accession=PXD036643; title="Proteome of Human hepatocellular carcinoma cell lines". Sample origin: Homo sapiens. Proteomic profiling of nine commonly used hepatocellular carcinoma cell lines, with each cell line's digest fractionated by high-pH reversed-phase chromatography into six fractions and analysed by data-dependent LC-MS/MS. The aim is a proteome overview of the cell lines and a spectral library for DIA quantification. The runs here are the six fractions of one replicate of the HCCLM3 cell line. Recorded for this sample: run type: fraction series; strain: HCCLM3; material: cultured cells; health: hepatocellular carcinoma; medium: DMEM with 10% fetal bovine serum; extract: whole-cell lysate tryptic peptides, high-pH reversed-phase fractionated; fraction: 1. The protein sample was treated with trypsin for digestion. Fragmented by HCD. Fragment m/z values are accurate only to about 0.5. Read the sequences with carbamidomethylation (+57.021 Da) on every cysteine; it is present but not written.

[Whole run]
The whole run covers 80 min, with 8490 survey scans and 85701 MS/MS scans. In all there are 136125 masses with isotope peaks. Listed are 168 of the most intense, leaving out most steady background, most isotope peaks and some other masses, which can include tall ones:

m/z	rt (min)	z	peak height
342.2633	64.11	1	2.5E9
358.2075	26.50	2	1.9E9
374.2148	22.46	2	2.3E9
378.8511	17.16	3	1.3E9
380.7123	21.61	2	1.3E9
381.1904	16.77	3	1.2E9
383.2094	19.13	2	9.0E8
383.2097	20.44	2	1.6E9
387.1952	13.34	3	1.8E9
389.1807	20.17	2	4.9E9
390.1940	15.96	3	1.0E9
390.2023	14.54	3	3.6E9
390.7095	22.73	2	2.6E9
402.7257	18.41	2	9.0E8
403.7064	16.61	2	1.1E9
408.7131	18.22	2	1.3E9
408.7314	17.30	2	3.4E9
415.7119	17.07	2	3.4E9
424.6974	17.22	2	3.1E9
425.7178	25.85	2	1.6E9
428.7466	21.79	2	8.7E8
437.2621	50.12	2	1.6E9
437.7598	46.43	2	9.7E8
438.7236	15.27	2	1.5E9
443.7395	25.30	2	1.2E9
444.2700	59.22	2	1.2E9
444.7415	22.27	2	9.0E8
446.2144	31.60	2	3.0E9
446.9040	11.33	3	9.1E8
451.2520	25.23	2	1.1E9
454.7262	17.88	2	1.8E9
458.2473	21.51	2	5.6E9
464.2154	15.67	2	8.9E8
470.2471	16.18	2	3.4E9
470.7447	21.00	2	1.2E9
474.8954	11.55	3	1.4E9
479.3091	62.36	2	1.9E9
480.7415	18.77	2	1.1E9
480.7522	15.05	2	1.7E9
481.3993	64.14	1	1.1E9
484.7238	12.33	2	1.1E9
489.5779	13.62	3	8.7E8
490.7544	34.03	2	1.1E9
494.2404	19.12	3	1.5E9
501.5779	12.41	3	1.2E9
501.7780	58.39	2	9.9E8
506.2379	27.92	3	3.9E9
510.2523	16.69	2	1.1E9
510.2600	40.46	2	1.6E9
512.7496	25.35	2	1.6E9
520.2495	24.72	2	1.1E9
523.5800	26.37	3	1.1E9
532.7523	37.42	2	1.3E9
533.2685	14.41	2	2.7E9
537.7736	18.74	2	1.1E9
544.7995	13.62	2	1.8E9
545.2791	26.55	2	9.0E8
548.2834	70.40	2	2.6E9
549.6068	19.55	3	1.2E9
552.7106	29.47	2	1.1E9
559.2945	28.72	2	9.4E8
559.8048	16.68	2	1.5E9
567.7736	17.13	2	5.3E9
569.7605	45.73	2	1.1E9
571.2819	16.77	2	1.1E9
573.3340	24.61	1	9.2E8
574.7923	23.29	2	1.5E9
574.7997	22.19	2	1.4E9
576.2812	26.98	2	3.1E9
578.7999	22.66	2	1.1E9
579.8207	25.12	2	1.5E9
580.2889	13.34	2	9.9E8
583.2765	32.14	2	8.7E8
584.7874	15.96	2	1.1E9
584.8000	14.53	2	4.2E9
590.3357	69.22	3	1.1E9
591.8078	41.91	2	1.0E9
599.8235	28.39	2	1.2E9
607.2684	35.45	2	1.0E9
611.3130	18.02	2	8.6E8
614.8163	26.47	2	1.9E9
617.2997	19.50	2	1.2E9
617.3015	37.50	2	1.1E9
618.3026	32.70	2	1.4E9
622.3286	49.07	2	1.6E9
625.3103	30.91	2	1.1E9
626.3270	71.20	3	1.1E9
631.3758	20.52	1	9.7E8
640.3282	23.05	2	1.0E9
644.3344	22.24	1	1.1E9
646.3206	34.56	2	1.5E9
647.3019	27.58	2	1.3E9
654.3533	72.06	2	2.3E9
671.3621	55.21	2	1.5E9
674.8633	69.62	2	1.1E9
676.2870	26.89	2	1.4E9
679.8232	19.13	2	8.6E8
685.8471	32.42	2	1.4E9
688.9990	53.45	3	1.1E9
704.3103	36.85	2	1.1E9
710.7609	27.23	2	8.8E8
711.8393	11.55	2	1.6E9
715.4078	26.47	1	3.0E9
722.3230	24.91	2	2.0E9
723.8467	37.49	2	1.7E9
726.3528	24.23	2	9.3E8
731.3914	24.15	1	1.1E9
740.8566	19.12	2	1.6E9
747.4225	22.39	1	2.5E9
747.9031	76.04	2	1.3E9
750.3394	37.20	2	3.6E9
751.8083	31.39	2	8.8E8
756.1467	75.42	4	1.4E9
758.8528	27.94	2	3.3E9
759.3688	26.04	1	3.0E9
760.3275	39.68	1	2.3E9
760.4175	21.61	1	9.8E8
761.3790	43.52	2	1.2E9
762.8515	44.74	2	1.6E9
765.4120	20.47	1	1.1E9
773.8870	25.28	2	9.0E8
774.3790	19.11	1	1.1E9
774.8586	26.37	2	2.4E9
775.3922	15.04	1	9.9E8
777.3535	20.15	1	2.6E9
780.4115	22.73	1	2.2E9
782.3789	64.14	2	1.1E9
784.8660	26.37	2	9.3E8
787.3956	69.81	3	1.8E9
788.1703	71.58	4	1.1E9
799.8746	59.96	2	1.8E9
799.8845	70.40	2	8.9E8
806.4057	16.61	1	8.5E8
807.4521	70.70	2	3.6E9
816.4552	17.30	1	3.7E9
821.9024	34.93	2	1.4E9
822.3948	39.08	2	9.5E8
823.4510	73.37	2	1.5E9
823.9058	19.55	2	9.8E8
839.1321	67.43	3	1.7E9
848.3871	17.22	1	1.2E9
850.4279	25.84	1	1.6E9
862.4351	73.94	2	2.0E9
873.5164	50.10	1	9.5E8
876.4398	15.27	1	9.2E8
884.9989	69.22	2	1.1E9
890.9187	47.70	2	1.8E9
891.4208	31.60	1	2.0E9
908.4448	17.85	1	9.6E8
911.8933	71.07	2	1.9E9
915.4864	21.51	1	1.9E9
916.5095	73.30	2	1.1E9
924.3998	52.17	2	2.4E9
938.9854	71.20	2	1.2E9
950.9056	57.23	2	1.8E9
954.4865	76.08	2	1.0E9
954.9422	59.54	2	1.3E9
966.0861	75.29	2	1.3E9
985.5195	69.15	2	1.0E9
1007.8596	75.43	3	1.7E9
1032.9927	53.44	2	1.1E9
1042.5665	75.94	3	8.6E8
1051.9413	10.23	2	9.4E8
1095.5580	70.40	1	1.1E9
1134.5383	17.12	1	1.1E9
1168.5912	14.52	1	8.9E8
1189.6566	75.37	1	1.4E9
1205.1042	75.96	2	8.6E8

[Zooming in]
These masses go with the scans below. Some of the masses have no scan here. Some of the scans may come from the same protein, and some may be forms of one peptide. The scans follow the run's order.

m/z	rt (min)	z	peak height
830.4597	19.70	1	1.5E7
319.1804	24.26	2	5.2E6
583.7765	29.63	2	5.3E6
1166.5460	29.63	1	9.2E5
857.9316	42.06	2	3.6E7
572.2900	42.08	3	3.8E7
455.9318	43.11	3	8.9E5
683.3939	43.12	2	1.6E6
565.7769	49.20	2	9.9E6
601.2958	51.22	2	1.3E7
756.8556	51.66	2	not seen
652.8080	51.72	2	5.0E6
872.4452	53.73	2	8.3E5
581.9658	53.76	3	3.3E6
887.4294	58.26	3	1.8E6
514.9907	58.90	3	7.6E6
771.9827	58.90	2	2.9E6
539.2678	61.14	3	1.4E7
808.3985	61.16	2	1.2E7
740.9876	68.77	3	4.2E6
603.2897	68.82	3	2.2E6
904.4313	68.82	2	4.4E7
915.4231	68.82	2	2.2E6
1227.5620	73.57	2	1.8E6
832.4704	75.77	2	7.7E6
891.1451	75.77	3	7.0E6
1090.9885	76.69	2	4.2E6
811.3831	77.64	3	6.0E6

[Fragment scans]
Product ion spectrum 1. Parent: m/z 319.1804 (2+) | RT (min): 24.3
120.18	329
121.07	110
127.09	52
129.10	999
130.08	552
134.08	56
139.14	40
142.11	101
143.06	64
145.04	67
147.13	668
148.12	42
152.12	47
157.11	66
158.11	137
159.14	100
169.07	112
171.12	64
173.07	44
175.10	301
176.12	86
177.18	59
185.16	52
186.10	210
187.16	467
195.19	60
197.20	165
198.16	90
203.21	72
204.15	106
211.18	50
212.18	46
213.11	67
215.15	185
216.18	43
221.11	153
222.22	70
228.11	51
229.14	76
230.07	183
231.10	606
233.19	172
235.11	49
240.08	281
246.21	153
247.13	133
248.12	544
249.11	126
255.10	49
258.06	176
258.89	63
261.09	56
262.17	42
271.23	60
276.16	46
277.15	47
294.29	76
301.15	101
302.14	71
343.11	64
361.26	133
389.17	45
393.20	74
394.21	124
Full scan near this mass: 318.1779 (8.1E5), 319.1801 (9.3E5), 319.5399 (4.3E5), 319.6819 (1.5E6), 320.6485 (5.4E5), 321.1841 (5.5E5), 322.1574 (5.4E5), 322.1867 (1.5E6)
Sequences that fit: unassigned

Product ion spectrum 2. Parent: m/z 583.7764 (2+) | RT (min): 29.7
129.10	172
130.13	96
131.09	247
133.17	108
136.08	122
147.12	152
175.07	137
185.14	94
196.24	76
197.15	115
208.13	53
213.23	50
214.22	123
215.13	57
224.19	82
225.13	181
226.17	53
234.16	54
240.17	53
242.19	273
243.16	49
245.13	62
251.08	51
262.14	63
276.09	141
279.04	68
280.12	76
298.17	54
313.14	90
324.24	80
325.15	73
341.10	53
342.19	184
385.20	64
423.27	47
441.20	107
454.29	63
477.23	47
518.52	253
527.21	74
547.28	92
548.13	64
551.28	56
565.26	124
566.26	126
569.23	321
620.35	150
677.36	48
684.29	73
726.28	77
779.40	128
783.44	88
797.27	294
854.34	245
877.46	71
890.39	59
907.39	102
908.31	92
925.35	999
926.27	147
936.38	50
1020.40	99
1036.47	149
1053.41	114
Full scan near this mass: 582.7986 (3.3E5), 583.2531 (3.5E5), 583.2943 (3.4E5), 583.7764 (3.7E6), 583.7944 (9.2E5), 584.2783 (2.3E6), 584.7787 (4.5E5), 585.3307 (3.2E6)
Sequences that fit:
  LQAAVDGPMDK + a sodium ion in place of a proton (+21.982 Da) (site open) [90%]
Annotated peaks:
129.10	172	y1-H2O
130.13	96	none
131.09	247	none
133.17	108	none
136.08	122	none
147.12	152	y1
175.07	137	none
185.14	94	none
196.24	76	none
197.15	115	none
208.13	53	none
213.23	50	none
214.22	123	a2
215.13	57	none
224.19	82	b2-H2O
225.13	181	b2-NH3
226.17	53	none
234.16	54	none
240.17	53	none
242.19	273	b2
243.16	49	none
245.13	62	y2-NH3
251.08	51	none
262.14	63	y2
276.09	141	none
279.04	68	none
280.12	76	none
298.17	54	none
313.14	90	b3
324.24	80	none
325.15	73	none
341.10	53	none
342.19	184	none
385.20	64	none
423.27	47	none
441.20	107	none
454.29	63	none
477.23	47	none
518.52	253	none
527.21	74	y10 2+
547.28	92	y5
548.13	64	none
551.28	56	none
565.26	124	none
566.26	126	none
569.23	321	none
620.35	150	b6
677.36	48	b7
684.29	73	y6
726.28	77	none
779.40	128	none
783.44	88	y7
797.27	294	none
854.34	245	y8
877.46	71	a9
890.39	59	none
907.39	102	y9-H2O
908.31	92	none
925.35	999	y9
926.27	147	y9 isotope
936.38	50	none
1020.40	99	b10
1036.47	149	y10-NH3
1053.41	114	y10

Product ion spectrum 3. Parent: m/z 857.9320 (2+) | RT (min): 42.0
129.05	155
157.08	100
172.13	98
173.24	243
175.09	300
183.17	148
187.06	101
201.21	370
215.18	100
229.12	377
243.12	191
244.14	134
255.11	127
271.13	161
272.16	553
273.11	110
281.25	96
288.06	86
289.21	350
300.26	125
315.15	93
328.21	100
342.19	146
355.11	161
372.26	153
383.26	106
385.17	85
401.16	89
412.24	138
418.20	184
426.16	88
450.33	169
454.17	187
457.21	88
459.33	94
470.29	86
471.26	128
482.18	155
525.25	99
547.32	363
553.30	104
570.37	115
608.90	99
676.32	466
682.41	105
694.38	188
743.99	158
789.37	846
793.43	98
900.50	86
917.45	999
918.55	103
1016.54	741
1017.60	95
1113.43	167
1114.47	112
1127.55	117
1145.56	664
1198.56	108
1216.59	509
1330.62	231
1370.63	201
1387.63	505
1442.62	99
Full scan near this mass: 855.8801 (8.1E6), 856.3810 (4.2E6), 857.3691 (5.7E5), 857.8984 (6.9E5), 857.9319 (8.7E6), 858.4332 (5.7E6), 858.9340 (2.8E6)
Sequences that fit:
  LDVGNAEVKLEEENR [99%]
Annotated peaks:
129.05	155	none
157.08	100	y1-H2O
172.13	98	none
173.24	243	none
175.09	300	y1
183.17	148	none
187.06	101	none
201.21	370	a2
215.18	100	none
229.12	377	b2
243.12	191	none
244.14	134	none
255.11	127	none
271.13	161	y2-H2O
272.16	553	y2-NH3
273.11	110	none
281.25	96	none
288.06	86	none
289.21	350	y2
300.26	125	a3
315.15	93	none
328.21	100	b3
342.19	146	none
355.11	161	none
372.26	153	none
383.26	106	none
385.17	85	b4
401.16	89	y3-NH3
412.24	138	none
418.20	184	y3
426.16	88	none
450.33	169	none
454.17	187	none
457.21	88	none
459.33	94	y7 2+
470.29	86	none
471.26	128	a5
482.18	155	b5-NH3
525.25	99	none
547.32	363	y4
553.30	104	b6-NH3
570.37	115	b6
608.90	99	y10 2+
676.32	466	y5
682.41	105	none
694.38	188	y12 2+
743.99	158	y13 2+
789.37	846	y6
793.43	98	none
900.50	86	none
917.45	999	y7
918.55	103	y7 isotope
1016.54	741	y8
1017.60	95	y8 isotope
1113.43	167	none
1114.47	112	none
1127.55	117	y9-H2O
1145.56	664	y9
1198.56	108	y10-H2O
1216.59	509	y10
1330.62	231	y11
1370.63	201	y12-NH3
1387.63	505	y12
1442.62	99	none

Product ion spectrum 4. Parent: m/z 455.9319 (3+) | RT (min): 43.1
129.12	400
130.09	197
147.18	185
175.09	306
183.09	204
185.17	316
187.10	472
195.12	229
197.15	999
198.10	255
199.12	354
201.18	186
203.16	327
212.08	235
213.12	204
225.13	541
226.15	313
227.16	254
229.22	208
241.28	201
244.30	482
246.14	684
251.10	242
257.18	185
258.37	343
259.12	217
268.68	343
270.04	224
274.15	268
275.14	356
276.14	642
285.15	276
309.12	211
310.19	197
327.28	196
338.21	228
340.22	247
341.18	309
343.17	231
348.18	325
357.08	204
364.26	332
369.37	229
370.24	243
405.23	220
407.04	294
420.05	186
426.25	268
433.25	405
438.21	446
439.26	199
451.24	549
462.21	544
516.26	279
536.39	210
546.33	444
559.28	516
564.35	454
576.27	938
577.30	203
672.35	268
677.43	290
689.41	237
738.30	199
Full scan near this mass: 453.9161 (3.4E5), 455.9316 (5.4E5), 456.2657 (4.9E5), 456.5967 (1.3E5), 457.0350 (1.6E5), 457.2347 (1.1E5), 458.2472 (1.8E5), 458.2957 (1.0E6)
Sequences that fit:
  ILHSILLNGETR [99%]
Annotated peaks:
129.12	400	none
130.09	197	none
147.18	185	none
175.09	306	y1
183.09	204	none
185.17	316	none
187.10	472	none
195.12	229	none
197.15	999	none
198.10	255	none
199.12	354	a2
201.18	186	none
203.16	327	none
212.08	235	none
213.12	204	none
225.13	541	none
226.15	313	none
227.16	254	none
229.22	208	none
241.28	201	none
244.30	482	none
246.14	684	none
251.10	242	none
257.18	185	none
258.37	343	none
259.12	217	none
268.68	343	none
270.04	224	none
274.15	268	none
275.14	356	none
276.14	642	y2
285.15	276	none
309.12	211	none
310.19	197	none
327.28	196	none
338.21	228	none
340.22	247	none
341.18	309	none
343.17	231	none
348.18	325	none
357.08	204	none
364.26	332	b3
369.37	229	none
370.24	243	none
405.23	220	y3
407.04	294	none
420.05	186	none
426.25	268	none
433.25	405	b4-H2O
438.21	446	none
439.26	199	none
451.24	549	b4
462.21	544	y4
516.26	279	none
536.39	210	a5
546.33	444	none
559.28	516	none
564.35	454	b5
576.27	938	y5
577.30	203	y5 isotope
672.35	268	y6-NH3
677.43	290	b6
689.41	237	y6
738.30	199	none

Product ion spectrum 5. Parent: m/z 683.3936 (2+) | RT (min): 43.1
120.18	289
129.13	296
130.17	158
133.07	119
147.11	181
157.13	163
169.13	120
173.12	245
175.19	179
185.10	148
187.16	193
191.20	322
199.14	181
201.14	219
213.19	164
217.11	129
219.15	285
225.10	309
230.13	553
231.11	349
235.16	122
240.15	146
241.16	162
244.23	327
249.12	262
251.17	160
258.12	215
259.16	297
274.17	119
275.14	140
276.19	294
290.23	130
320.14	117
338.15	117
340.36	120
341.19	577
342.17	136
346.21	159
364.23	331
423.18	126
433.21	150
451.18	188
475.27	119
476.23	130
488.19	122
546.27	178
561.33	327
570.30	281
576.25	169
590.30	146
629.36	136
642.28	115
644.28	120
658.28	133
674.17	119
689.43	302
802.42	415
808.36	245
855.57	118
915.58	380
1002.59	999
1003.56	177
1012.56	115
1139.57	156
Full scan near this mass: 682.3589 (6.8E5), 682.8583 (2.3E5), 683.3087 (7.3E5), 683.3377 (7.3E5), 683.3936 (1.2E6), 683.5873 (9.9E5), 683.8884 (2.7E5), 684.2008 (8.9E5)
Same neutral mass as scan 4, in a different charge state and at about the same time. The peaks in common include that scan's b3, b4, y1, y2, y5 and y6.
Sequences that fit:
  ILHSILLNGETR [99%]
Annotated peaks:
120.18	289	none
129.13	296	none
130.17	158	none
133.07	119	none
147.11	181	none
157.13	163	y1-H2O
169.13	120	none
173.12	245	none
175.19	179	y1
185.10	148	none
187.16	193	none
191.20	322	none
199.14	181	a2
201.14	219	none
213.19	164	none
217.11	129	none
219.15	285	none
225.10	309	none
230.13	553	none
231.11	349	none
235.16	122	none
240.15	146	none
241.16	162	none
244.23	327	none
249.12	262	none
251.17	160	none
258.12	215	none
259.16	297	y2-NH3
274.17	119	none
275.14	140	none
276.19	294	y2
290.23	130	none
320.14	117	none
338.15	117	none
340.36	120	none
341.19	577	none
342.17	136	none
346.21	159	b3-H2O
364.23	331	b3
423.18	126	none
433.21	150	b4-H2O
451.18	188	b4
475.27	119	none
476.23	130	none
488.19	122	none
546.27	178	b5-H2O
561.33	327	y10-H2O 2+
570.30	281	y10 2+
576.25	169	y5
590.30	146	none
629.36	136	none
642.28	115	none
644.28	120	none
658.28	133	none
674.17	119	none
689.43	302	y6
802.42	415	y7
808.36	245	none
855.57	118	none
915.58	380	y8
1002.59	999	y9
1003.56	177	y9 isotope
1012.56	115	none
1139.57	156	y10

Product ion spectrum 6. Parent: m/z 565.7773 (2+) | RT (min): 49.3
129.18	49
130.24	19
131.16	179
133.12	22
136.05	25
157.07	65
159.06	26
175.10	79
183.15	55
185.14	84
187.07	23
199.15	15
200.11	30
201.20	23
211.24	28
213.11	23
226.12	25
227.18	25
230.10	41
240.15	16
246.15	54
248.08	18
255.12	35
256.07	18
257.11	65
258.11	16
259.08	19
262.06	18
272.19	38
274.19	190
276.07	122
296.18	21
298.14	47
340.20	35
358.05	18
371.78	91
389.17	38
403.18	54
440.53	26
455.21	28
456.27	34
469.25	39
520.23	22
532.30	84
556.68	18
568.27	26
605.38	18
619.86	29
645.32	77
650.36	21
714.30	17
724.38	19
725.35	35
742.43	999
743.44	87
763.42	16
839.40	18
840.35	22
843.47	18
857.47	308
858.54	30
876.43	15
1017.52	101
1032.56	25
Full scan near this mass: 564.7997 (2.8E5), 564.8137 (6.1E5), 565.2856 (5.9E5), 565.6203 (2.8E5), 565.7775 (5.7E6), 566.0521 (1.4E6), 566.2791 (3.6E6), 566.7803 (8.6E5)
Sequences that fit:
  LCDPLEEVR [99%]
Annotated peaks:
129.18	49	none
130.24	19	none
131.16	179	none
133.12	22	none
136.05	25	none
157.07	65	y1-H2O
159.06	26	none
175.10	79	y1
183.15	55	none
185.14	84	none
187.07	23	none
199.15	15	none
200.11	30	none
201.20	23	none
211.24	28	none
213.11	23	none
226.12	25	none
227.18	25	none
230.10	41	none
240.15	16	none
246.15	54	a2
248.08	18	none
255.12	35	none
256.07	18	none
257.11	65	none
258.11	16	none
259.08	19	none
262.06	18	none
272.19	38	none
274.19	190	b2 or y2
276.07	122	none
296.18	21	none
298.14	47	none
340.20	35	none
358.05	18	none
371.78	91	y6 2+
389.17	38	b3
403.18	54	y3
440.53	26	none
455.21	28	none
456.27	34	none
469.25	39	none
520.23	22	none
532.30	84	y4
556.68	18	none
568.27	26	none
605.38	18	none
619.86	29	none
645.32	77	y5
650.36	21	none
714.30	17	none
724.38	19	y6-H2O
725.35	35	y6-NH3
742.43	999	y6
743.44	87	y6 isotope
763.42	16	none
839.40	18	none
840.35	22	none
843.47	18	none
857.47	308	y7
858.54	30	y7 isotope
876.43	15	none
1017.52	101	y8
1032.56	25	none

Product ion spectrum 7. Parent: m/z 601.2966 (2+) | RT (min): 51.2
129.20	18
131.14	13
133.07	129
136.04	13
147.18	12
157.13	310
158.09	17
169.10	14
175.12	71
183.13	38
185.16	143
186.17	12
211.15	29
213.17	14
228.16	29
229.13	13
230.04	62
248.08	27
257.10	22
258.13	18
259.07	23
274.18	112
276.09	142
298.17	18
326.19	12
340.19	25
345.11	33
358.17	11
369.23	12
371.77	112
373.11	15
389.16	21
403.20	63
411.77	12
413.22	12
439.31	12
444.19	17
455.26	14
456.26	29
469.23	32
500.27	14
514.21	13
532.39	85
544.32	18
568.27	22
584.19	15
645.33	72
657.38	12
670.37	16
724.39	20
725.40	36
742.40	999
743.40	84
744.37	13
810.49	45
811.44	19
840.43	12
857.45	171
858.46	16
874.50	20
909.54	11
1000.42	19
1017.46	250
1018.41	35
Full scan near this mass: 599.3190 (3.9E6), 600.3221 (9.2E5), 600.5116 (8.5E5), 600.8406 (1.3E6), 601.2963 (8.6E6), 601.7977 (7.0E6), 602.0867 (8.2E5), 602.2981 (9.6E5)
Compared with scan 6, the neutral mass is about 71.04 Da heavier. Shared peaks include that scan's y1, y3, y4, y5, y6, y6 2+, y7 and y8.
Sequences that fit:
  ALCDPLEEVR [99%]
Annotated peaks:
129.20	18	none
131.14	13	none
133.07	129	none
136.04	13	none
147.18	12	none
157.13	310	a2
158.09	17	none
169.10	14	none
175.12	71	y1
183.13	38	none
185.16	143	b2
186.17	12	none
211.15	29	none
213.17	14	none
228.16	29	none
229.13	13	none
230.04	62	none
248.08	27	none
257.10	22	y2-NH3
258.13	18	none
259.07	23	none
274.18	112	y2
276.09	142	none
298.17	18	none
326.19	12	none
340.19	25	none
345.11	33	b3
358.17	11	none
369.23	12	none
371.77	112	y6 2+
373.11	15	none
389.16	21	none
403.20	63	y3
411.77	12	none
413.22	12	none
439.31	12	none
444.19	17	none
455.26	14	none
456.26	29	none
469.23	32	none
500.27	14	none
514.21	13	none
532.39	85	y4
544.32	18	none
568.27	22	none
584.19	15	none
645.33	72	y5
657.38	12	none
670.37	16	none
724.39	20	none
725.40	36	y6-NH3
742.40	999	y6
743.40	84	y6 isotope
744.37	13	none
810.49	45	none
811.44	19	none
840.43	12	none
857.45	171	y7
858.46	16	y7 isotope
874.50	20	none
909.54	11	none
1000.42	19	none
1017.46	250	y8
1018.41	35	y8 isotope

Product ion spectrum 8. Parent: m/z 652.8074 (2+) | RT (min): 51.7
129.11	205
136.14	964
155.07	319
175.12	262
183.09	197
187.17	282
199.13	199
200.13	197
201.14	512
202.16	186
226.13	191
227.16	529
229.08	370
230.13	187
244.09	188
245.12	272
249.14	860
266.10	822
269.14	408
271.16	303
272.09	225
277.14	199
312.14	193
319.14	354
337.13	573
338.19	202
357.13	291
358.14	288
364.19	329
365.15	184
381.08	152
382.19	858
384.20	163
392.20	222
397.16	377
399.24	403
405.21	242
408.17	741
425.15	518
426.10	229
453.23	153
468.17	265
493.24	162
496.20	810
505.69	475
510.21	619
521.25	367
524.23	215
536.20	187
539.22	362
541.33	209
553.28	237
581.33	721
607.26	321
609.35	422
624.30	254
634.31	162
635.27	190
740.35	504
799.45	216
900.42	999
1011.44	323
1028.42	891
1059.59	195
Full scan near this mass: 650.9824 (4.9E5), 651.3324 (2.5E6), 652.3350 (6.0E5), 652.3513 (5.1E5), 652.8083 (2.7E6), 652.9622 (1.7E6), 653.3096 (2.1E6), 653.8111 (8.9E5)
Sequences that fit:
  YLQCMLASYR [99%]
Annotated peaks:
129.11	205	none
136.14	964	none
155.07	319	none
175.12	262	y1
183.09	197	none
187.17	282	none
199.13	199	none
200.13	197	none
201.14	512	none
202.16	186	none
226.13	191	none
227.16	529	none
229.08	370	none
230.13	187	none
244.09	188	none
245.12	272	none
249.14	860	a2
266.10	822	none
269.14	408	none
271.16	303	none
272.09	225	none
277.14	199	b2
312.14	193	none
319.14	354	none
337.13	573	none
338.19	202	y2
357.13	291	none
358.14	288	none
364.19	329	none
365.15	184	none
381.08	152	none
382.19	858	none
384.20	163	none
392.20	222	none
397.16	377	none
399.24	403	none
405.21	242	b3
408.17	741	none
425.15	518	y3
426.10	229	none
453.23	153	none
468.17	265	none
493.24	162	none
496.20	810	y4
505.69	475	none
510.21	619	none
521.25	367	none
524.23	215	none
536.20	187	none
539.22	362	none
541.33	209	none
553.28	237	none
581.33	721	none
607.26	321	none
609.35	422	y5
624.30	254	none
634.31	162	none
635.27	190	none
740.35	504	y6
799.45	216	none
900.42	999	y7
1011.44	323	none
1028.42	891	y8
1059.59	195	none

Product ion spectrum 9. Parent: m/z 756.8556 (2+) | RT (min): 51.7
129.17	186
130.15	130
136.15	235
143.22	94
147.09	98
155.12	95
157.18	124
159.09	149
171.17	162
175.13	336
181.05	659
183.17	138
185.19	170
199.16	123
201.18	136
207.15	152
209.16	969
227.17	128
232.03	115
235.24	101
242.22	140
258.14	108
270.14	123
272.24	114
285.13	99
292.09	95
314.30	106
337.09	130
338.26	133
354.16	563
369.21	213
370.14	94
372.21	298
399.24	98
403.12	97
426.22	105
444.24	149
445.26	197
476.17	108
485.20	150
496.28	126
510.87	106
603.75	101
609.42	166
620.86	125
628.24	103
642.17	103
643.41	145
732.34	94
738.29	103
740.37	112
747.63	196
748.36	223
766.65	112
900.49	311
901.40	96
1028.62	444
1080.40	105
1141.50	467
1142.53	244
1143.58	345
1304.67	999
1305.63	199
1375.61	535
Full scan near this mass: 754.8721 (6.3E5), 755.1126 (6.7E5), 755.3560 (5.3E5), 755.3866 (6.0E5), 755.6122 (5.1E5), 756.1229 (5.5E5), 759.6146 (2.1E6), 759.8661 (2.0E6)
Relative to scan 8, the neutral mass is about 208.10 Da heavier. Shared peaks include that scan's y1, y2, y4, y5, y6, y7 and y8. Moved by the same mass: scan 8's b2 to 485.20 (b4 here).
Sequences that fit:
  HAYLQCMLASYR [99%]
Annotated peaks:
129.17	186	none
130.15	130	none
136.15	235	immonium Y
143.22	94	none
147.09	98	none
155.12	95	none
157.18	124	y1-H2O
159.09	149	none
171.17	162	none
175.13	336	y1
181.05	659	a2
183.17	138	none
185.19	170	none
199.16	123	none
201.18	136	none
207.15	152	none
209.16	969	b2
227.17	128	none
232.03	115	none
235.24	101	none
242.22	140	none
258.14	108	none
270.14	123	none
272.24	114	none
285.13	99	none
292.09	95	none
314.30	106	none
337.09	130	none
338.26	133	y2
354.16	563	b3-H2O
369.21	213	none
370.14	94	none
372.21	298	b3
399.24	98	none
403.12	97	none
426.22	105	none
444.24	149	none
445.26	197	none
476.17	108	none
485.20	150	b4
496.28	126	y4
510.87	106	none
603.75	101	none
609.42	166	y5
620.86	125	none
628.24	103	none
642.17	103	none
643.41	145	none
732.34	94	none
738.29	103	none
740.37	112	y6
747.63	196	none
748.36	223	none
766.65	112	none
900.49	311	y7
901.40	96	y7 isotope
1028.62	444	y8
1080.40	105	none
1141.50	467	y9
1142.53	244	y9 isotope
1143.58	345	none
1304.67	999	y10
1305.63	199	y10 isotope
1375.61	535	y11

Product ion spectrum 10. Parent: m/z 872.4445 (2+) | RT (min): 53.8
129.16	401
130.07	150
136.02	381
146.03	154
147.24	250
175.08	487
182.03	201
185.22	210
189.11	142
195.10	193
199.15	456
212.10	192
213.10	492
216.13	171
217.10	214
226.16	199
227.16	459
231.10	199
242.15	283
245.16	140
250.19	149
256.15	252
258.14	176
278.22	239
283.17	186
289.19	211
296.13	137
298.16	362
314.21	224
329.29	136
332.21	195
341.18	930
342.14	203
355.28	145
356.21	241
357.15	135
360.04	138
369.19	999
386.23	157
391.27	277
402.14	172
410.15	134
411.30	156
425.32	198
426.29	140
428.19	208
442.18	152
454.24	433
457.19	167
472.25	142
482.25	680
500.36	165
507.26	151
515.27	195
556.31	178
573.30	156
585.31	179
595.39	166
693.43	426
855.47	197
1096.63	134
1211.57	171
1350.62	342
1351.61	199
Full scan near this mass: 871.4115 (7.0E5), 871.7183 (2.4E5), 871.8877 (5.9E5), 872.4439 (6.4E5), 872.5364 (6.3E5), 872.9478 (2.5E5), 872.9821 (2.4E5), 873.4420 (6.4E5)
Sequences that fit:
  KCMLDAALATLNTHGK [90%]
Annotated peaks:
129.16	401	y1-H2O
130.07	150	none
136.02	381	none
146.03	154	none
147.24	250	y1
175.08	487	none
182.03	201	none
185.22	210	none
189.11	142	none
195.10	193	none
199.15	456	none
212.10	192	none
213.10	492	none
216.13	171	none
217.10	214	none
226.16	199	none
227.16	459	none
231.10	199	none
242.15	283	none
245.16	140	none
250.19	149	none
256.15	252	none
258.14	176	none
278.22	239	none
283.17	186	none
289.19	211	b2
296.13	137	none
298.16	362	none
314.21	224	none
329.29	136	none
332.21	195	none
341.18	930	y3
342.14	203	none
355.28	145	none
356.21	241	none
357.15	135	none
360.04	138	none
369.19	999	none
386.23	157	none
391.27	277	none
402.14	172	b3-H2O
410.15	134	none
411.30	156	none
425.32	198	y4-NH3
426.29	140	none
428.19	208	none
442.18	152	y4
454.24	433	none
457.19	167	none
472.25	142	none
482.25	680	none
500.36	165	none
507.26	151	none
515.27	195	b4-H2O
556.31	178	y5
573.30	156	none
585.31	179	none
595.39	166	none
693.43	426	none
855.47	197	none
1096.63	134	y11
1211.57	171	y12
1350.62	342	none
1351.61	199	none

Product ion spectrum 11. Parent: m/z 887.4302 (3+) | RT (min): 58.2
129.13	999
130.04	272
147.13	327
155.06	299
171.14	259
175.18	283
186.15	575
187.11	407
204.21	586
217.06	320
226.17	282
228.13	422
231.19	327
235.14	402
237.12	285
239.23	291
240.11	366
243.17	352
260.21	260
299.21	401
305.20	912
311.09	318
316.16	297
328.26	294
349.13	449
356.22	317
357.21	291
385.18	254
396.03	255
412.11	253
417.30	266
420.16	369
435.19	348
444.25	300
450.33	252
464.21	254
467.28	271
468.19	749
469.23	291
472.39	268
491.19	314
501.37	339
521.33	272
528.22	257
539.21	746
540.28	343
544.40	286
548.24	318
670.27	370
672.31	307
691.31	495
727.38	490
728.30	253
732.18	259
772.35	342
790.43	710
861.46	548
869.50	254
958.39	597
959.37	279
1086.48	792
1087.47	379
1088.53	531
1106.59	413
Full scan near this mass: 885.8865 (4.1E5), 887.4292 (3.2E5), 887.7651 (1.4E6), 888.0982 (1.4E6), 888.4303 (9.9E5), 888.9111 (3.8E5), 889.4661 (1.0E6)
Sequences that fit:
  KQAFTDVATGSLGQGLGAACGMAYTGK [99%]
Annotated peaks:
129.13	999	y1-H2O or b2 2+
130.04	272	none
147.13	327	y1
155.06	299	none
171.14	259	none
175.18	283	none
186.15	575	y2-H2O
187.11	407	none
204.21	586	y2
217.06	320	none
226.17	282	none
228.13	422	none
231.19	327	none
235.14	402	none
237.12	285	none
239.23	291	b2-H2O
240.11	366	none
243.17	352	none
260.21	260	none
299.21	401	none
305.20	912	y3
311.09	318	none
316.16	297	none
328.26	294	b3
349.13	449	none
356.22	317	none
357.21	291	none
385.18	254	none
396.03	255	b7 2+
412.11	253	none
417.30	266	none
420.16	369	none
435.19	348	none
444.25	300	y8 2+
450.33	252	y4-H2O
464.21	254	none
467.28	271	none
468.19	749	y4
469.23	291	y4 isotope
472.39	268	none
491.19	314	none
501.37	339	none
521.33	272	y5-H2O
528.22	257	none
539.21	746	y5
540.28	343	y5 isotope
544.40	286	none
548.24	318	none
670.27	370	y6
672.31	307	none
691.31	495	b6
727.38	490	y7
728.30	253	y7 isotope
732.18	259	none
772.35	342	none
790.43	710	b7
861.46	548	b8
869.50	254	none
958.39	597	y9
959.37	279	y9 isotope
1086.48	792	y11
1087.47	379	y11 isotope
1088.53	531	none
1106.59	413	b11

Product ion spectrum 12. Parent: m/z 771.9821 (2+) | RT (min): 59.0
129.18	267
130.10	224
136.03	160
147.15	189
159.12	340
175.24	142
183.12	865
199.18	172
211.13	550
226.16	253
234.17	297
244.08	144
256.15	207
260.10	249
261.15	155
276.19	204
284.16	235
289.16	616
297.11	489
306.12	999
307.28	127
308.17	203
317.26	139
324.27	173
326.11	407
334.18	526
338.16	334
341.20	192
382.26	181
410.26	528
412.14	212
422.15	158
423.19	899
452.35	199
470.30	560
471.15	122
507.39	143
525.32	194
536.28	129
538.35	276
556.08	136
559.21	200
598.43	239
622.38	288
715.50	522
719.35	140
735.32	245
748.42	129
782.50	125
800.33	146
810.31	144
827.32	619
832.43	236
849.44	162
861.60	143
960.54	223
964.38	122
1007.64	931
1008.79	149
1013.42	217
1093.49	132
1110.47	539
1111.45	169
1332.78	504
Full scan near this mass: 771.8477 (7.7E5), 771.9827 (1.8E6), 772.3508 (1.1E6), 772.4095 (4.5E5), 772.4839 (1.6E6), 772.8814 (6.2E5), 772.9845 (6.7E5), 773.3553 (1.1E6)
Sequences that fit:
  LPPLDPQAIKPILK [99%]
Annotated peaks:
129.18	267	none
130.10	224	none
136.03	160	none
147.15	189	y1
159.12	340	none
175.24	142	none
183.12	865	a2
199.18	172	none
211.13	550	b2
226.16	253	none
234.17	297	none
244.08	144	none
256.15	207	none
260.10	249	y2
261.15	155	none
276.19	204	none
284.16	235	none
289.16	616	none
297.11	489	none
306.12	999	none
307.28	127	none
308.17	203	b3
317.26	139	none
324.27	173	none
326.11	407	none
334.18	526	none
338.16	334	none
341.20	192	none
382.26	181	none
410.26	528	none
412.14	212	none
422.15	158	none
423.19	899	none
452.35	199	y4-H2O
470.30	560	y4
471.15	122	y4 isotope
507.39	143	none
525.32	194	none
536.28	129	b5
538.35	276	none
556.08	136	none
559.21	200	none
598.43	239	y5
622.38	288	none
715.50	522	y13 2+
719.35	140	none
735.32	245	none
748.42	129	none
782.50	125	y7
800.33	146	none
810.31	144	none
827.32	619	none
832.43	236	b8
849.44	162	none
861.60	143	none
960.54	223	none
964.38	122	none
1007.64	931	y9
1008.79	149	y9 isotope
1013.42	217	none
1093.49	132	none
1110.47	539	none
1111.45	169	none
1332.78	504	y12

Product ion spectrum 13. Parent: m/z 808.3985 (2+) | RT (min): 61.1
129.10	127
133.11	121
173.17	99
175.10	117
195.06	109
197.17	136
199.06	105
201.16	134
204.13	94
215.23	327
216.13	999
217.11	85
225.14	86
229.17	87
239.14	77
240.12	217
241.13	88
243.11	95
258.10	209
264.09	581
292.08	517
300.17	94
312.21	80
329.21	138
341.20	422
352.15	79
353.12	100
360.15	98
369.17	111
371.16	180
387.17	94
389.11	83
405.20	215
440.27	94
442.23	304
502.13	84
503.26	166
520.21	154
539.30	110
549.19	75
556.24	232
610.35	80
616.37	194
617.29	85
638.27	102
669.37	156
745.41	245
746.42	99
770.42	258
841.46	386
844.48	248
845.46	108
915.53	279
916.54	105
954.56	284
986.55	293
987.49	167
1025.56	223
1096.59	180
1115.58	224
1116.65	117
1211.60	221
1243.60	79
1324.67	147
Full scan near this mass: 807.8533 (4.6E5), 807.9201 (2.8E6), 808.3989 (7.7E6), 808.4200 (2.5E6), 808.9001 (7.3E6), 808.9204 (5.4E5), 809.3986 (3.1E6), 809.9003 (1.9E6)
Compared with scan 10, the neutral mass is about 128.09 Da lighter. Shared peaks include that scan's y3, y4, y5, y11 and y12.
Sequences that fit:
  CMLDAALATLNTHGK [99%]
Annotated peaks:
129.10	127	y1-H2O
133.11	121	a1
173.17	99	none
175.10	117	none
195.06	109	none
197.17	136	none
199.06	105	none
201.16	134	none
204.13	94	y2
215.23	327	none
216.13	999	none
217.11	85	none
225.14	86	none
229.17	87	none
239.14	77	none
240.12	217	none
241.13	88	none
243.11	95	none
258.10	209	none
264.09	581	a2
292.08	517	b2
300.17	94	none
312.21	80	none
329.21	138	none
341.20	422	y3
352.15	79	none
353.12	100	none
360.15	98	none
369.17	111	none
371.16	180	none
387.17	94	b3-H2O
389.11	83	none
405.20	215	b3
440.27	94	none
442.23	304	y4
502.13	84	b4-H2O
503.26	166	none
520.21	154	b4
539.30	110	y5-NH3
549.19	75	y11 2+
556.24	232	y5
610.35	80	none
616.37	194	none
617.29	85	none
638.27	102	none
669.37	156	y6
745.41	245	none
746.42	99	none
770.42	258	y7
841.46	386	y8
844.48	248	none
845.46	108	none
915.53	279	none
916.54	105	none
954.56	284	y9
986.55	293	none
987.49	167	none
1025.56	223	y10
1096.59	180	y11
1115.58	224	none
1116.65	117	none
1211.60	221	y12
1243.60	79	none
1324.67	147	y13

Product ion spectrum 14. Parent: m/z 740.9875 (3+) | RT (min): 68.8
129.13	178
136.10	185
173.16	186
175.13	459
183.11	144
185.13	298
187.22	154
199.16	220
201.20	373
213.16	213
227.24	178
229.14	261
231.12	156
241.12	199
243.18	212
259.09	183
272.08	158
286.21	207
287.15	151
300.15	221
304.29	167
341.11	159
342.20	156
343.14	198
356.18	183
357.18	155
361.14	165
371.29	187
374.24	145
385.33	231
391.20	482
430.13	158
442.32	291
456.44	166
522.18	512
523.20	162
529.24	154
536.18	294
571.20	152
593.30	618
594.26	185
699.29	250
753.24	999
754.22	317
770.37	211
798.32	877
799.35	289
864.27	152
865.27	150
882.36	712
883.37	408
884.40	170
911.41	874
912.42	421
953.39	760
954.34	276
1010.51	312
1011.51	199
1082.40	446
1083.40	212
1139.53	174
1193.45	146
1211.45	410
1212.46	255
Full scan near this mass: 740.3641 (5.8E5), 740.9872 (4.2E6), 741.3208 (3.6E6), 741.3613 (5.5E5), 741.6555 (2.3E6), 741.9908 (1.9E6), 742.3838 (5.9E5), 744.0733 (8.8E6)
Sequences that fit:
  GPDHEYVLVEEAECAMSER [99%]
Annotated peaks:
129.13	178	none
136.10	185	immonium Y
173.16	186	none
175.13	459	y1
183.11	144	none
185.13	298	none
187.22	154	none
199.16	220	none
201.20	373	none
213.16	213	none
227.24	178	none
229.14	261	none
231.12	156	none
241.12	199	none
243.18	212	none
259.09	183	none
272.08	158	none
286.21	207	none
287.15	151	none
300.15	221	none
304.29	167	y2
341.11	159	none
342.20	156	none
343.14	198	none
356.18	183	none
357.18	155	none
361.14	165	none
371.29	187	none
374.24	145	none
385.33	231	none
391.20	482	y3
430.13	158	none
442.32	291	none
456.44	166	b8 2+
522.18	512	y4
523.20	162	y4 isotope
529.24	154	none
536.18	294	b5
571.20	152	none
593.30	618	y5
594.26	185	y5 isotope
699.29	250	b6
753.24	999	y6
754.22	317	y6 isotope
770.37	211	a7
798.32	877	b7
799.35	289	b7 isotope
864.27	152	none
865.27	150	none
882.36	712	y7
883.37	408	y7 isotope
884.40	170	none
911.41	874	b8
912.42	421	b8 isotope
953.39	760	y8
954.34	276	y8 isotope
1010.51	312	b9
1011.51	199	b9 isotope
1082.40	446	y9
1083.40	212	y9 isotope
1139.53	174	b10
1193.45	146	y10-H2O
1211.45	410	y10
1212.46	255	y10 isotope

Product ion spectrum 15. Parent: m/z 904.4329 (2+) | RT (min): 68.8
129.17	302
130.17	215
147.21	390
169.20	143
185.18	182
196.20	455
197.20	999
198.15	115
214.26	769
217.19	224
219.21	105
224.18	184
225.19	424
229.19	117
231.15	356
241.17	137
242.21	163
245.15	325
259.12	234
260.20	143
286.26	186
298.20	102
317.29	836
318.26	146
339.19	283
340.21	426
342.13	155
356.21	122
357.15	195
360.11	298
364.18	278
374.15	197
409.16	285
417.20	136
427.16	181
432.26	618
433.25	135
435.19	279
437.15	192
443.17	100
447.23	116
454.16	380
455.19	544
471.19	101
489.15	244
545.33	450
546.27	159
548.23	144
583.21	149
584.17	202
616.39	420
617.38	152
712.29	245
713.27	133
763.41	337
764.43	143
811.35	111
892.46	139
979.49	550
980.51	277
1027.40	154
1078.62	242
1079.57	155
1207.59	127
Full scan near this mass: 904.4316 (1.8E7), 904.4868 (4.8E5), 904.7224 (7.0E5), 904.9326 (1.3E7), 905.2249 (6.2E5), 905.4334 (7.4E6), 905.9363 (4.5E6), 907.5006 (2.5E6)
Sequences that fit:
  QLDDEEVSEFALDGLK [99%]
Annotated peaks:
129.17	302	y1-H2O
130.17	215	none
147.21	390	y1
169.20	143	none
185.18	182	none
196.20	455	none
197.20	999	none
198.15	115	none
214.26	769	a2
217.19	224	none
219.21	105	none
224.18	184	b2-H2O
225.19	424	b2-NH3
229.19	117	none
231.15	356	none
241.17	137	none
242.21	163	b2
245.15	325	none
259.12	234	none
260.20	143	y2
286.26	186	none
298.20	102	none
317.29	836	y3
318.26	146	none
339.19	283	b3-H2O
340.21	426	b3-NH3
342.13	155	none
356.21	122	none
357.15	195	b3
360.11	298	none
364.18	278	none
374.15	197	none
409.16	285	none
417.20	136	none
427.16	181	none
432.26	618	y4
433.25	135	y4 isotope
435.19	279	none
437.15	192	none
443.17	100	none
447.23	116	none
454.16	380	b4-H2O
455.19	544	b4-NH3
471.19	101	none
489.15	244	none
545.33	450	y5
546.27	159	y5 isotope
548.23	144	none
583.21	149	b5-H2O
584.17	202	b5-NH3
616.39	420	y6
617.38	152	y6 isotope
712.29	245	b6-H2O
713.27	133	none
763.41	337	y7
764.43	143	y7 isotope
811.35	111	b7-H2O
892.46	139	y8
979.49	550	y9
980.51	277	y9 isotope
1027.40	154	b9-H2O
1078.62	242	y10
1079.57	155	y10 isotope
1207.59	127	y11

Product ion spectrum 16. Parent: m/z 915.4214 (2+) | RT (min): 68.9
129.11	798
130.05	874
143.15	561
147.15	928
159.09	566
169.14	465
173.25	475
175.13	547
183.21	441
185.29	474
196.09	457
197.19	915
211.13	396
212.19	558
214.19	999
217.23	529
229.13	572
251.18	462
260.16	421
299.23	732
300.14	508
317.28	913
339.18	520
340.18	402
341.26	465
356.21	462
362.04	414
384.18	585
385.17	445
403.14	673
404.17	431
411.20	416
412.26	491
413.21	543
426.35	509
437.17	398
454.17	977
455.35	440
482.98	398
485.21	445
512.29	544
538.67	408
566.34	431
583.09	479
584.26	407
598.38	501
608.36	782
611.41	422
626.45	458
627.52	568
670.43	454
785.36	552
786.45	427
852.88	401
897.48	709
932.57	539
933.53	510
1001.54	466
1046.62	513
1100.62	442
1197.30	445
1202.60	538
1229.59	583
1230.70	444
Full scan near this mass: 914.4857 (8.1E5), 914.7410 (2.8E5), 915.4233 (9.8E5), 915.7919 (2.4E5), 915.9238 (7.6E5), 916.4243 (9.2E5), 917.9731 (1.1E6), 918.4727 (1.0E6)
Relative to scan 15, the neutral mass is about 21.98 Da heavier. The peaks in common include that scan's y1, y2 and y3. Shifted by that mass: that scan's y4 to 454.17, y7 to 785.36, y9 to 1001.54, y10 to 1100.62, y11 to 1229.59.
Sequences that fit:
  QLDDEEVSEFALDGLK plus a sodium ion in place of a proton (+21.982 Da), site not determined [90%]
Annotated peaks:
129.11	798	y1-H2O
130.05	874	none
143.15	561	none
147.15	928	y1
159.09	566	none
169.14	465	none
173.25	475	none
175.13	547	none
183.21	441	none
185.29	474	none
196.09	457	none
197.19	915	none
211.13	396	none
212.19	558	none
214.19	999	a2
217.23	529	none
229.13	572	none
251.18	462	none
260.16	421	y2
299.23	732	y3-H2O
300.14	508	none
317.28	913	y3
339.18	520	b3-H2O
340.18	402	none
341.26	465	none
356.21	462	none
362.04	414	none
384.18	585	none
385.17	445	none
403.14	673	none
404.17	431	none
411.20	416	none
412.26	491	none
413.21	543	none
426.35	509	none
437.17	398	none
454.17	977	y4
455.35	440	none
482.98	398	none
485.21	445	none
512.29	544	none
538.67	408	none
566.34	431	none
583.09	479	none
584.26	407	none
598.38	501	none
608.36	782	none
611.41	422	none
626.45	458	none
627.52	568	none
670.43	454	none
785.36	552	y7
786.45	427	none
852.88	401	none
897.48	709	none
932.57	539	none
933.53	510	none
1001.54	466	y9
1046.62	513	none
1100.62	442	y10
1197.30	445	none
1202.60	538	none
1229.59	583	y11
1230.70	444	y11 isotope

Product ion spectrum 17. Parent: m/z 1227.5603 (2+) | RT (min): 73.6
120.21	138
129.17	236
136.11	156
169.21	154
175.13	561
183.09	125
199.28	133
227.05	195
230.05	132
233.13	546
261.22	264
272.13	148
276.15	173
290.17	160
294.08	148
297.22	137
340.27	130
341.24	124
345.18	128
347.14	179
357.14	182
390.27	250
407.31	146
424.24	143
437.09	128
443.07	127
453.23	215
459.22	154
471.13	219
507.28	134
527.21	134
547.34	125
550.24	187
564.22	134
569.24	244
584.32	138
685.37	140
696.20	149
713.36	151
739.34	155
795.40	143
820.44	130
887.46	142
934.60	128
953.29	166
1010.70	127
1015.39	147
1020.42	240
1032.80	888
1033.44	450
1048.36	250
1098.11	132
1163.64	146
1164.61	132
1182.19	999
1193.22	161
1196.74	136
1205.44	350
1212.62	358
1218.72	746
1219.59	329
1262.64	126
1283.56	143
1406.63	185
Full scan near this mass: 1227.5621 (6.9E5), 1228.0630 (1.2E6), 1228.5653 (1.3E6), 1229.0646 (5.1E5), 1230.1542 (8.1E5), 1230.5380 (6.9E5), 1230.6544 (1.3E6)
Sequences that fit:
  FIECYIAEQNMVSIAVGCATR with a sodium ion in place of a proton (+21.982 Da) (unlocalised) [90%]
Annotated peaks:
120.21	138	none
129.17	236	none
136.11	156	immonium Y
169.21	154	none
175.13	561	y1
183.09	125	none
199.28	133	none
227.05	195	none
230.05	132	none
233.13	546	a2
261.22	264	b2
272.13	148	none
276.15	173	y2
290.17	160	none
294.08	148	none
297.22	137	none
340.27	130	none
341.24	124	none
345.18	128	none
347.14	179	y3
357.14	182	none
390.27	250	b3
407.31	146	none
424.24	143	none
437.09	128	none
443.07	127	none
453.23	215	none
459.22	154	none
471.13	219	none
507.28	134	y4
527.21	134	none
547.34	125	none
550.24	187	b4
564.22	134	y5
569.24	244	none
584.32	138	none
685.37	140	a5
696.20	149	none
713.36	151	b5
739.34	155	none
795.40	143	none
820.44	130	none
887.46	142	none
934.60	128	y9
953.29	166	none
1010.70	127	none
1015.39	147	none
1020.42	240	a8
1032.80	888	y18 2+
1033.44	450	y10
1048.36	250	b8
1098.11	132	none
1163.64	146	none
1164.61	132	y11
1182.19	999	none
1193.22	161	none
1196.74	136	none
1205.44	350	none
1212.62	358	none
1218.72	746	parent-H2O 2+
1219.59	329	none
1262.64	126	none
1283.56	143	none
1406.63	185	y13

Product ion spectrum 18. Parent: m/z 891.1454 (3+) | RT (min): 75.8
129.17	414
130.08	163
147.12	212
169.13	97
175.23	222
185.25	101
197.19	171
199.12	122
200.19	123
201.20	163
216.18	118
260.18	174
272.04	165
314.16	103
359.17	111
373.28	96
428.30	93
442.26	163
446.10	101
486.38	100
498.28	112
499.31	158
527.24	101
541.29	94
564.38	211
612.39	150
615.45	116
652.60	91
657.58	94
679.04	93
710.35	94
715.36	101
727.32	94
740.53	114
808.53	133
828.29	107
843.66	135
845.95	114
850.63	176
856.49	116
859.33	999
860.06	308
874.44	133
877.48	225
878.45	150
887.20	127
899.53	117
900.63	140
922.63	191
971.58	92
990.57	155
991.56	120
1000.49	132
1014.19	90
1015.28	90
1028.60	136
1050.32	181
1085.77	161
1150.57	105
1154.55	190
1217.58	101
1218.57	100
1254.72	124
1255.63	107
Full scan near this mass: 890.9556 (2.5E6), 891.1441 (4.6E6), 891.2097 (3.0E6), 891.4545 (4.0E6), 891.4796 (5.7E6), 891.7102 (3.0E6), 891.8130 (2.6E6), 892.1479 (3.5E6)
Sequences that fit:
  SKDDQVTVIGAGVTLHEALAAAELLK with a sodium ion in place of a proton (+21.982 Da); the site is not settled [90%]
Annotated peaks:
129.17	414	y1-H2O
130.08	163	none
147.12	212	y1
169.13	97	none
175.23	222	none
185.25	101	none
197.19	171	none
199.12	122	b2-NH3
200.19	123	none
201.20	163	none
216.18	118	b2
260.18	174	y2
272.04	165	none
314.16	103	b3-NH3
359.17	111	none
373.28	96	y3
428.30	93	none
442.26	163	none
446.10	101	b4
486.38	100	none
498.28	112	none
499.31	158	none
527.24	101	none
541.29	94	none
564.38	211	none
612.39	150	none
615.45	116	none
652.60	91	none
657.58	94	none
679.04	93	none
710.35	94	none
715.36	101	y7
727.32	94	none
740.53	114	none
808.53	133	none
828.29	107	none
843.66	135	y17 2+
845.95	114	none
850.63	176	none
856.49	116	none
859.33	999	none
860.06	308	none
874.44	133	none
877.48	225	none
878.45	150	none
887.20	127	b17 2+
899.53	117	y9
900.63	140	none
922.63	191	b18 2+
971.58	92	none
990.57	155	none
991.56	120	none
1000.49	132	y20 2+
1014.19	90	none
1015.28	90	none
1028.60	136	none
1050.32	181	none
1085.77	161	b22 2+
1150.57	105	b23 2+
1154.55	190	b12-NH3
1217.58	101	none
1218.57	100	none
1254.72	124	none
1255.63	107	none

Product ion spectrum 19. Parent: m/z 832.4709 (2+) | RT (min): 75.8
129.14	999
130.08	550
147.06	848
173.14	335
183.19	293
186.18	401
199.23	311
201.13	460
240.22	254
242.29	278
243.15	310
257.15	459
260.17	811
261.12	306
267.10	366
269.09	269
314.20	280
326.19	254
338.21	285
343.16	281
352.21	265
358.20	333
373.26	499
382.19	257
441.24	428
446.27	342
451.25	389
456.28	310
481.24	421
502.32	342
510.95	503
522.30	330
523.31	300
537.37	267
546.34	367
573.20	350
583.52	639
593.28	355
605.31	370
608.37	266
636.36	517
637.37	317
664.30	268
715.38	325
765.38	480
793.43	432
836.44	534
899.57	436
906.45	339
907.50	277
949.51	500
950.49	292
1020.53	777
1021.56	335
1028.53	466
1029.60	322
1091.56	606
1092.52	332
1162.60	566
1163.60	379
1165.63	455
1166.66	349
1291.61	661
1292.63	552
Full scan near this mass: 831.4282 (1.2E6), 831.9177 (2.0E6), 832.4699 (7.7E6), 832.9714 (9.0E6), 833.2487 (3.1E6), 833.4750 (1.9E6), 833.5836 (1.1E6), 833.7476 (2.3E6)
Compared with scan 18, the neutral mass is about 1007.49 Da lighter. The two peak together, so the shorter may have broken off the longer in the ion source. Recurring here: that scan's y1, y2, y3, y7 and y9.
Sequences that fit:
  GAGVTLHEALAAAELLK [99%]
Annotated peaks:
129.14	999	b2
130.08	550	none
147.06	848	y1
173.14	335	none
183.19	293	none
186.18	401	b3
199.23	311	none
201.13	460	none
240.22	254	none
242.29	278	y2-H2O
243.15	310	none
257.15	459	a4
260.17	811	y2
261.12	306	none
267.10	366	b4-H2O
269.09	269	none
314.20	280	none
326.19	254	none
338.21	285	none
343.16	281	none
352.21	265	none
358.20	333	a5
373.26	499	y3
382.19	257	none
441.24	428	none
446.27	342	none
451.25	389	none
456.28	310	none
481.24	421	b6-H2O
502.32	342	y4
510.95	503	none
522.30	330	none
523.31	300	none
537.37	267	b12-H2O 2+
546.34	367	none
573.20	350	y5
583.52	639	y11 2+
593.28	355	none
605.31	370	none
608.37	266	a7
636.36	517	b7
637.37	317	none
664.30	268	none
715.38	325	y7
765.38	480	b8
793.43	432	none
836.44	534	b9
899.57	436	y9
906.45	339	none
907.50	277	none
949.51	500	b10
950.49	292	b10 isotope
1020.53	777	b11
1021.56	335	b11 isotope
1028.53	466	y10
1029.60	322	y10 isotope
1091.56	606	b12
1092.52	332	b12 isotope
1162.60	566	b13
1163.60	379	b13 isotope
1165.63	455	y11
1166.66	349	y11 isotope
1291.61	661	b14
1292.63	552	b14 isotope

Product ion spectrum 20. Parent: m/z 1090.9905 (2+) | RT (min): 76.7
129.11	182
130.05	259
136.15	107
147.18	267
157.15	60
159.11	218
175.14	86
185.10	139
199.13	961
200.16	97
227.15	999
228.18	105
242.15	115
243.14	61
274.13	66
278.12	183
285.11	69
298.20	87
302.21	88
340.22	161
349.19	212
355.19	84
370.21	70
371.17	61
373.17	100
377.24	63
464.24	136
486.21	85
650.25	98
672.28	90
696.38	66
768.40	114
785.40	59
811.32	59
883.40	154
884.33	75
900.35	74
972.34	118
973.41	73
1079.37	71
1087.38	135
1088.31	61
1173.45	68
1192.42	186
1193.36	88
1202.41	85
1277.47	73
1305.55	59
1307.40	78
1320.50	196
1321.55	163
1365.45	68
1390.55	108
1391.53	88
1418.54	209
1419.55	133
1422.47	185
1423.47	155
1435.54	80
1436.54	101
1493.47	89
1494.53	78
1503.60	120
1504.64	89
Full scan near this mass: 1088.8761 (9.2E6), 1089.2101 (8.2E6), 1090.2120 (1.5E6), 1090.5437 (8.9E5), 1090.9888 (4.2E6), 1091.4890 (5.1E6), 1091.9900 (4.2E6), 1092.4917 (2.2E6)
Sequences that fit: unknown

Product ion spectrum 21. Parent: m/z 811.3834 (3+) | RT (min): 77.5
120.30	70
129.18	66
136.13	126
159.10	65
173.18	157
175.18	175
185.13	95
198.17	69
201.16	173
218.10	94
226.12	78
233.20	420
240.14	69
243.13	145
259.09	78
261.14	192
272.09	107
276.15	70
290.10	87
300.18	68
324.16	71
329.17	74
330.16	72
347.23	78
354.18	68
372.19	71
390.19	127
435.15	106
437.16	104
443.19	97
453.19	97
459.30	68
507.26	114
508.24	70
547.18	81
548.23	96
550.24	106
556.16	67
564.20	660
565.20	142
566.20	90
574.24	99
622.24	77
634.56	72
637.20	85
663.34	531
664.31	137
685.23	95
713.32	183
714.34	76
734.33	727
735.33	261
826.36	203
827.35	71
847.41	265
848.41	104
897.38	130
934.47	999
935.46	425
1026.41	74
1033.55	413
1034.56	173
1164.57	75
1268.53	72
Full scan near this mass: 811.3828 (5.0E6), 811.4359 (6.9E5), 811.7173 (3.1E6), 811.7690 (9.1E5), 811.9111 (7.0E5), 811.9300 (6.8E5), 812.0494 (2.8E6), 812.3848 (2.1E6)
Relative to scan 17, this peptide measures about 21.98 Da lighter. Shared peaks include that scan's y1, y2, y3, y4, y5, y9, y10 and y11. Moved by the same mass: that scan's b8 to 1026.41.
Sequences that fit:
  FIECYIAEQNMVSIAVGCATR [99%]
Annotated peaks:
120.30	70	none
129.18	66	none
136.13	126	immonium Y
159.10	65	none
173.18	157	none
175.18	175	y1
185.13	95	none
198.17	69	none
201.16	173	none
218.10	94	none
226.12	78	none
233.20	420	a2
240.14	69	none
243.13	145	b2-H2O
259.09	78	y2-NH3
261.14	192	b2
272.09	107	none
276.15	70	y2
290.10	87	none
300.18	68	none
324.16	71	none
329.17	74	y3-H2O
330.16	72	none
347.23	78	y3
354.18	68	none
372.19	71	b3-H2O
390.19	127	b3
435.15	106	none
437.16	104	none
443.19	97	none
453.19	97	none
459.30	68	none
507.26	114	y4
508.24	70	none
547.18	81	y5-NH3
548.23	96	none
550.24	106	b4
556.16	67	none
564.20	660	y5
565.20	142	y5 isotope
566.20	90	none
574.24	99	none
622.24	77	none
634.56	72	none
637.20	85	none
663.34	531	y6
664.31	137	y6 isotope
685.23	95	none
713.32	183	b5
714.34	76	b5 isotope
734.33	727	y7
735.33	261	y7 isotope
826.36	203	b6
827.35	71	b6 isotope
847.41	265	y8
848.41	104	y8 isotope
897.38	130	b7
934.47	999	y9
935.46	425	y9 isotope
1026.41	74	b8
1033.55	413	y10
1034.56	173	y10 isotope
1164.57	75	y11
1268.53	72	b10

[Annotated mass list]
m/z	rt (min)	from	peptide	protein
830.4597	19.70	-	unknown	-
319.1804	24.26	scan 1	unknown	-
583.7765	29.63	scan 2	LQAAVDGPMDK and a sodium ion in place of a proton (+21.982 Da), position not fixed by the fragments	BCAP31
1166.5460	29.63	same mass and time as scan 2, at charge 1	LQAAVDGPMDK plus a sodium ion in place of a proton (+21.982 Da), site not determined	BCAP31
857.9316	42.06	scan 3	LDVGNAEVKLEEENR	BCAP31
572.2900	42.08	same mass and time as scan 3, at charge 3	LDVGNAEVKLEEENR	BCAP31
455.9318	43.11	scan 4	ILHSILLNGETR	UBE4B
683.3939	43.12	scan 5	ILHSILLNGETR	UBE4B
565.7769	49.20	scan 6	LCDPLEEVR	GCN1
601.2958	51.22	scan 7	ALCDPLEEVR	GCN1
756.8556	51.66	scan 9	HAYLQCMLASYR	GCN1
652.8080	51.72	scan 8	YLQCMLASYR	GCN1
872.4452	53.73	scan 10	KCMLDAALATLNTHGK	GCN1
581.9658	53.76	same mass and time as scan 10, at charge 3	KCMLDAALATLNTHGK	GCN1
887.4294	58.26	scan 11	KQAFTDVATGSLGQGLGAACGMAYTGK	TKT
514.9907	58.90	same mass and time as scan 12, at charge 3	LPPLDPQAIKPILK	GCN1
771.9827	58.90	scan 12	LPPLDPQAIKPILK	GCN1
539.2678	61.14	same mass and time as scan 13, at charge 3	CMLDAALATLNTHGK	GCN1
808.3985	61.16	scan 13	CMLDAALATLNTHGK	GCN1
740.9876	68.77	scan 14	GPDHEYVLVEEAECAMSER	TSEN2
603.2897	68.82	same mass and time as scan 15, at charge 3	QLDDEEVSEFALDGLK	GCN1
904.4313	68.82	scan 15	QLDDEEVSEFALDGLK	GCN1
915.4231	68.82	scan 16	QLDDEEVSEFALDGLK with a sodium ion in place of a proton (+21.982 Da) (unlocalised)	GCN1
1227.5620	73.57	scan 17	FIECYIAEQNMVSIAVGCATR, carrying a sodium ion in place of a proton (+21.982 Da) at an undetermined site	TKT
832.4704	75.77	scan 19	GAGVTLHEALAAAELLK	TKT
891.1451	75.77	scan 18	SKDDQVTVIGAGVTLHEALAAAELLK plus a sodium ion in place of a proton (+21.982 Da), site not determined	TKT
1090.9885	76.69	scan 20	unknown	-
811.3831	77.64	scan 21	FIECYIAEQNMVSIAVGCATR	TKT

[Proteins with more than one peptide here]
- Scans 2 and 3: 2 peptides of B-cell receptor-associated protein 31 (BCAP31, P51572). These scans cover residues 168-182 and 233-243 of its 246 residues.
- Scans 6, 7, 8, 9, 10, 12, 13, 15 and 16: 8 peptides of Stalled ribosome sensor GCN1 (GCN1, Q92616). These scans cover residues 444-455, 1274-1289, 2013-2022, 2051-2066 and 2582-2595 of its 2671 residues.
- Scans 11, 17, 18, 19 and 21: 4 peptides of Transketolase (TKT, P29401). These scans cover residues 114-140, 359-379 and 498-523 of its 623 residues.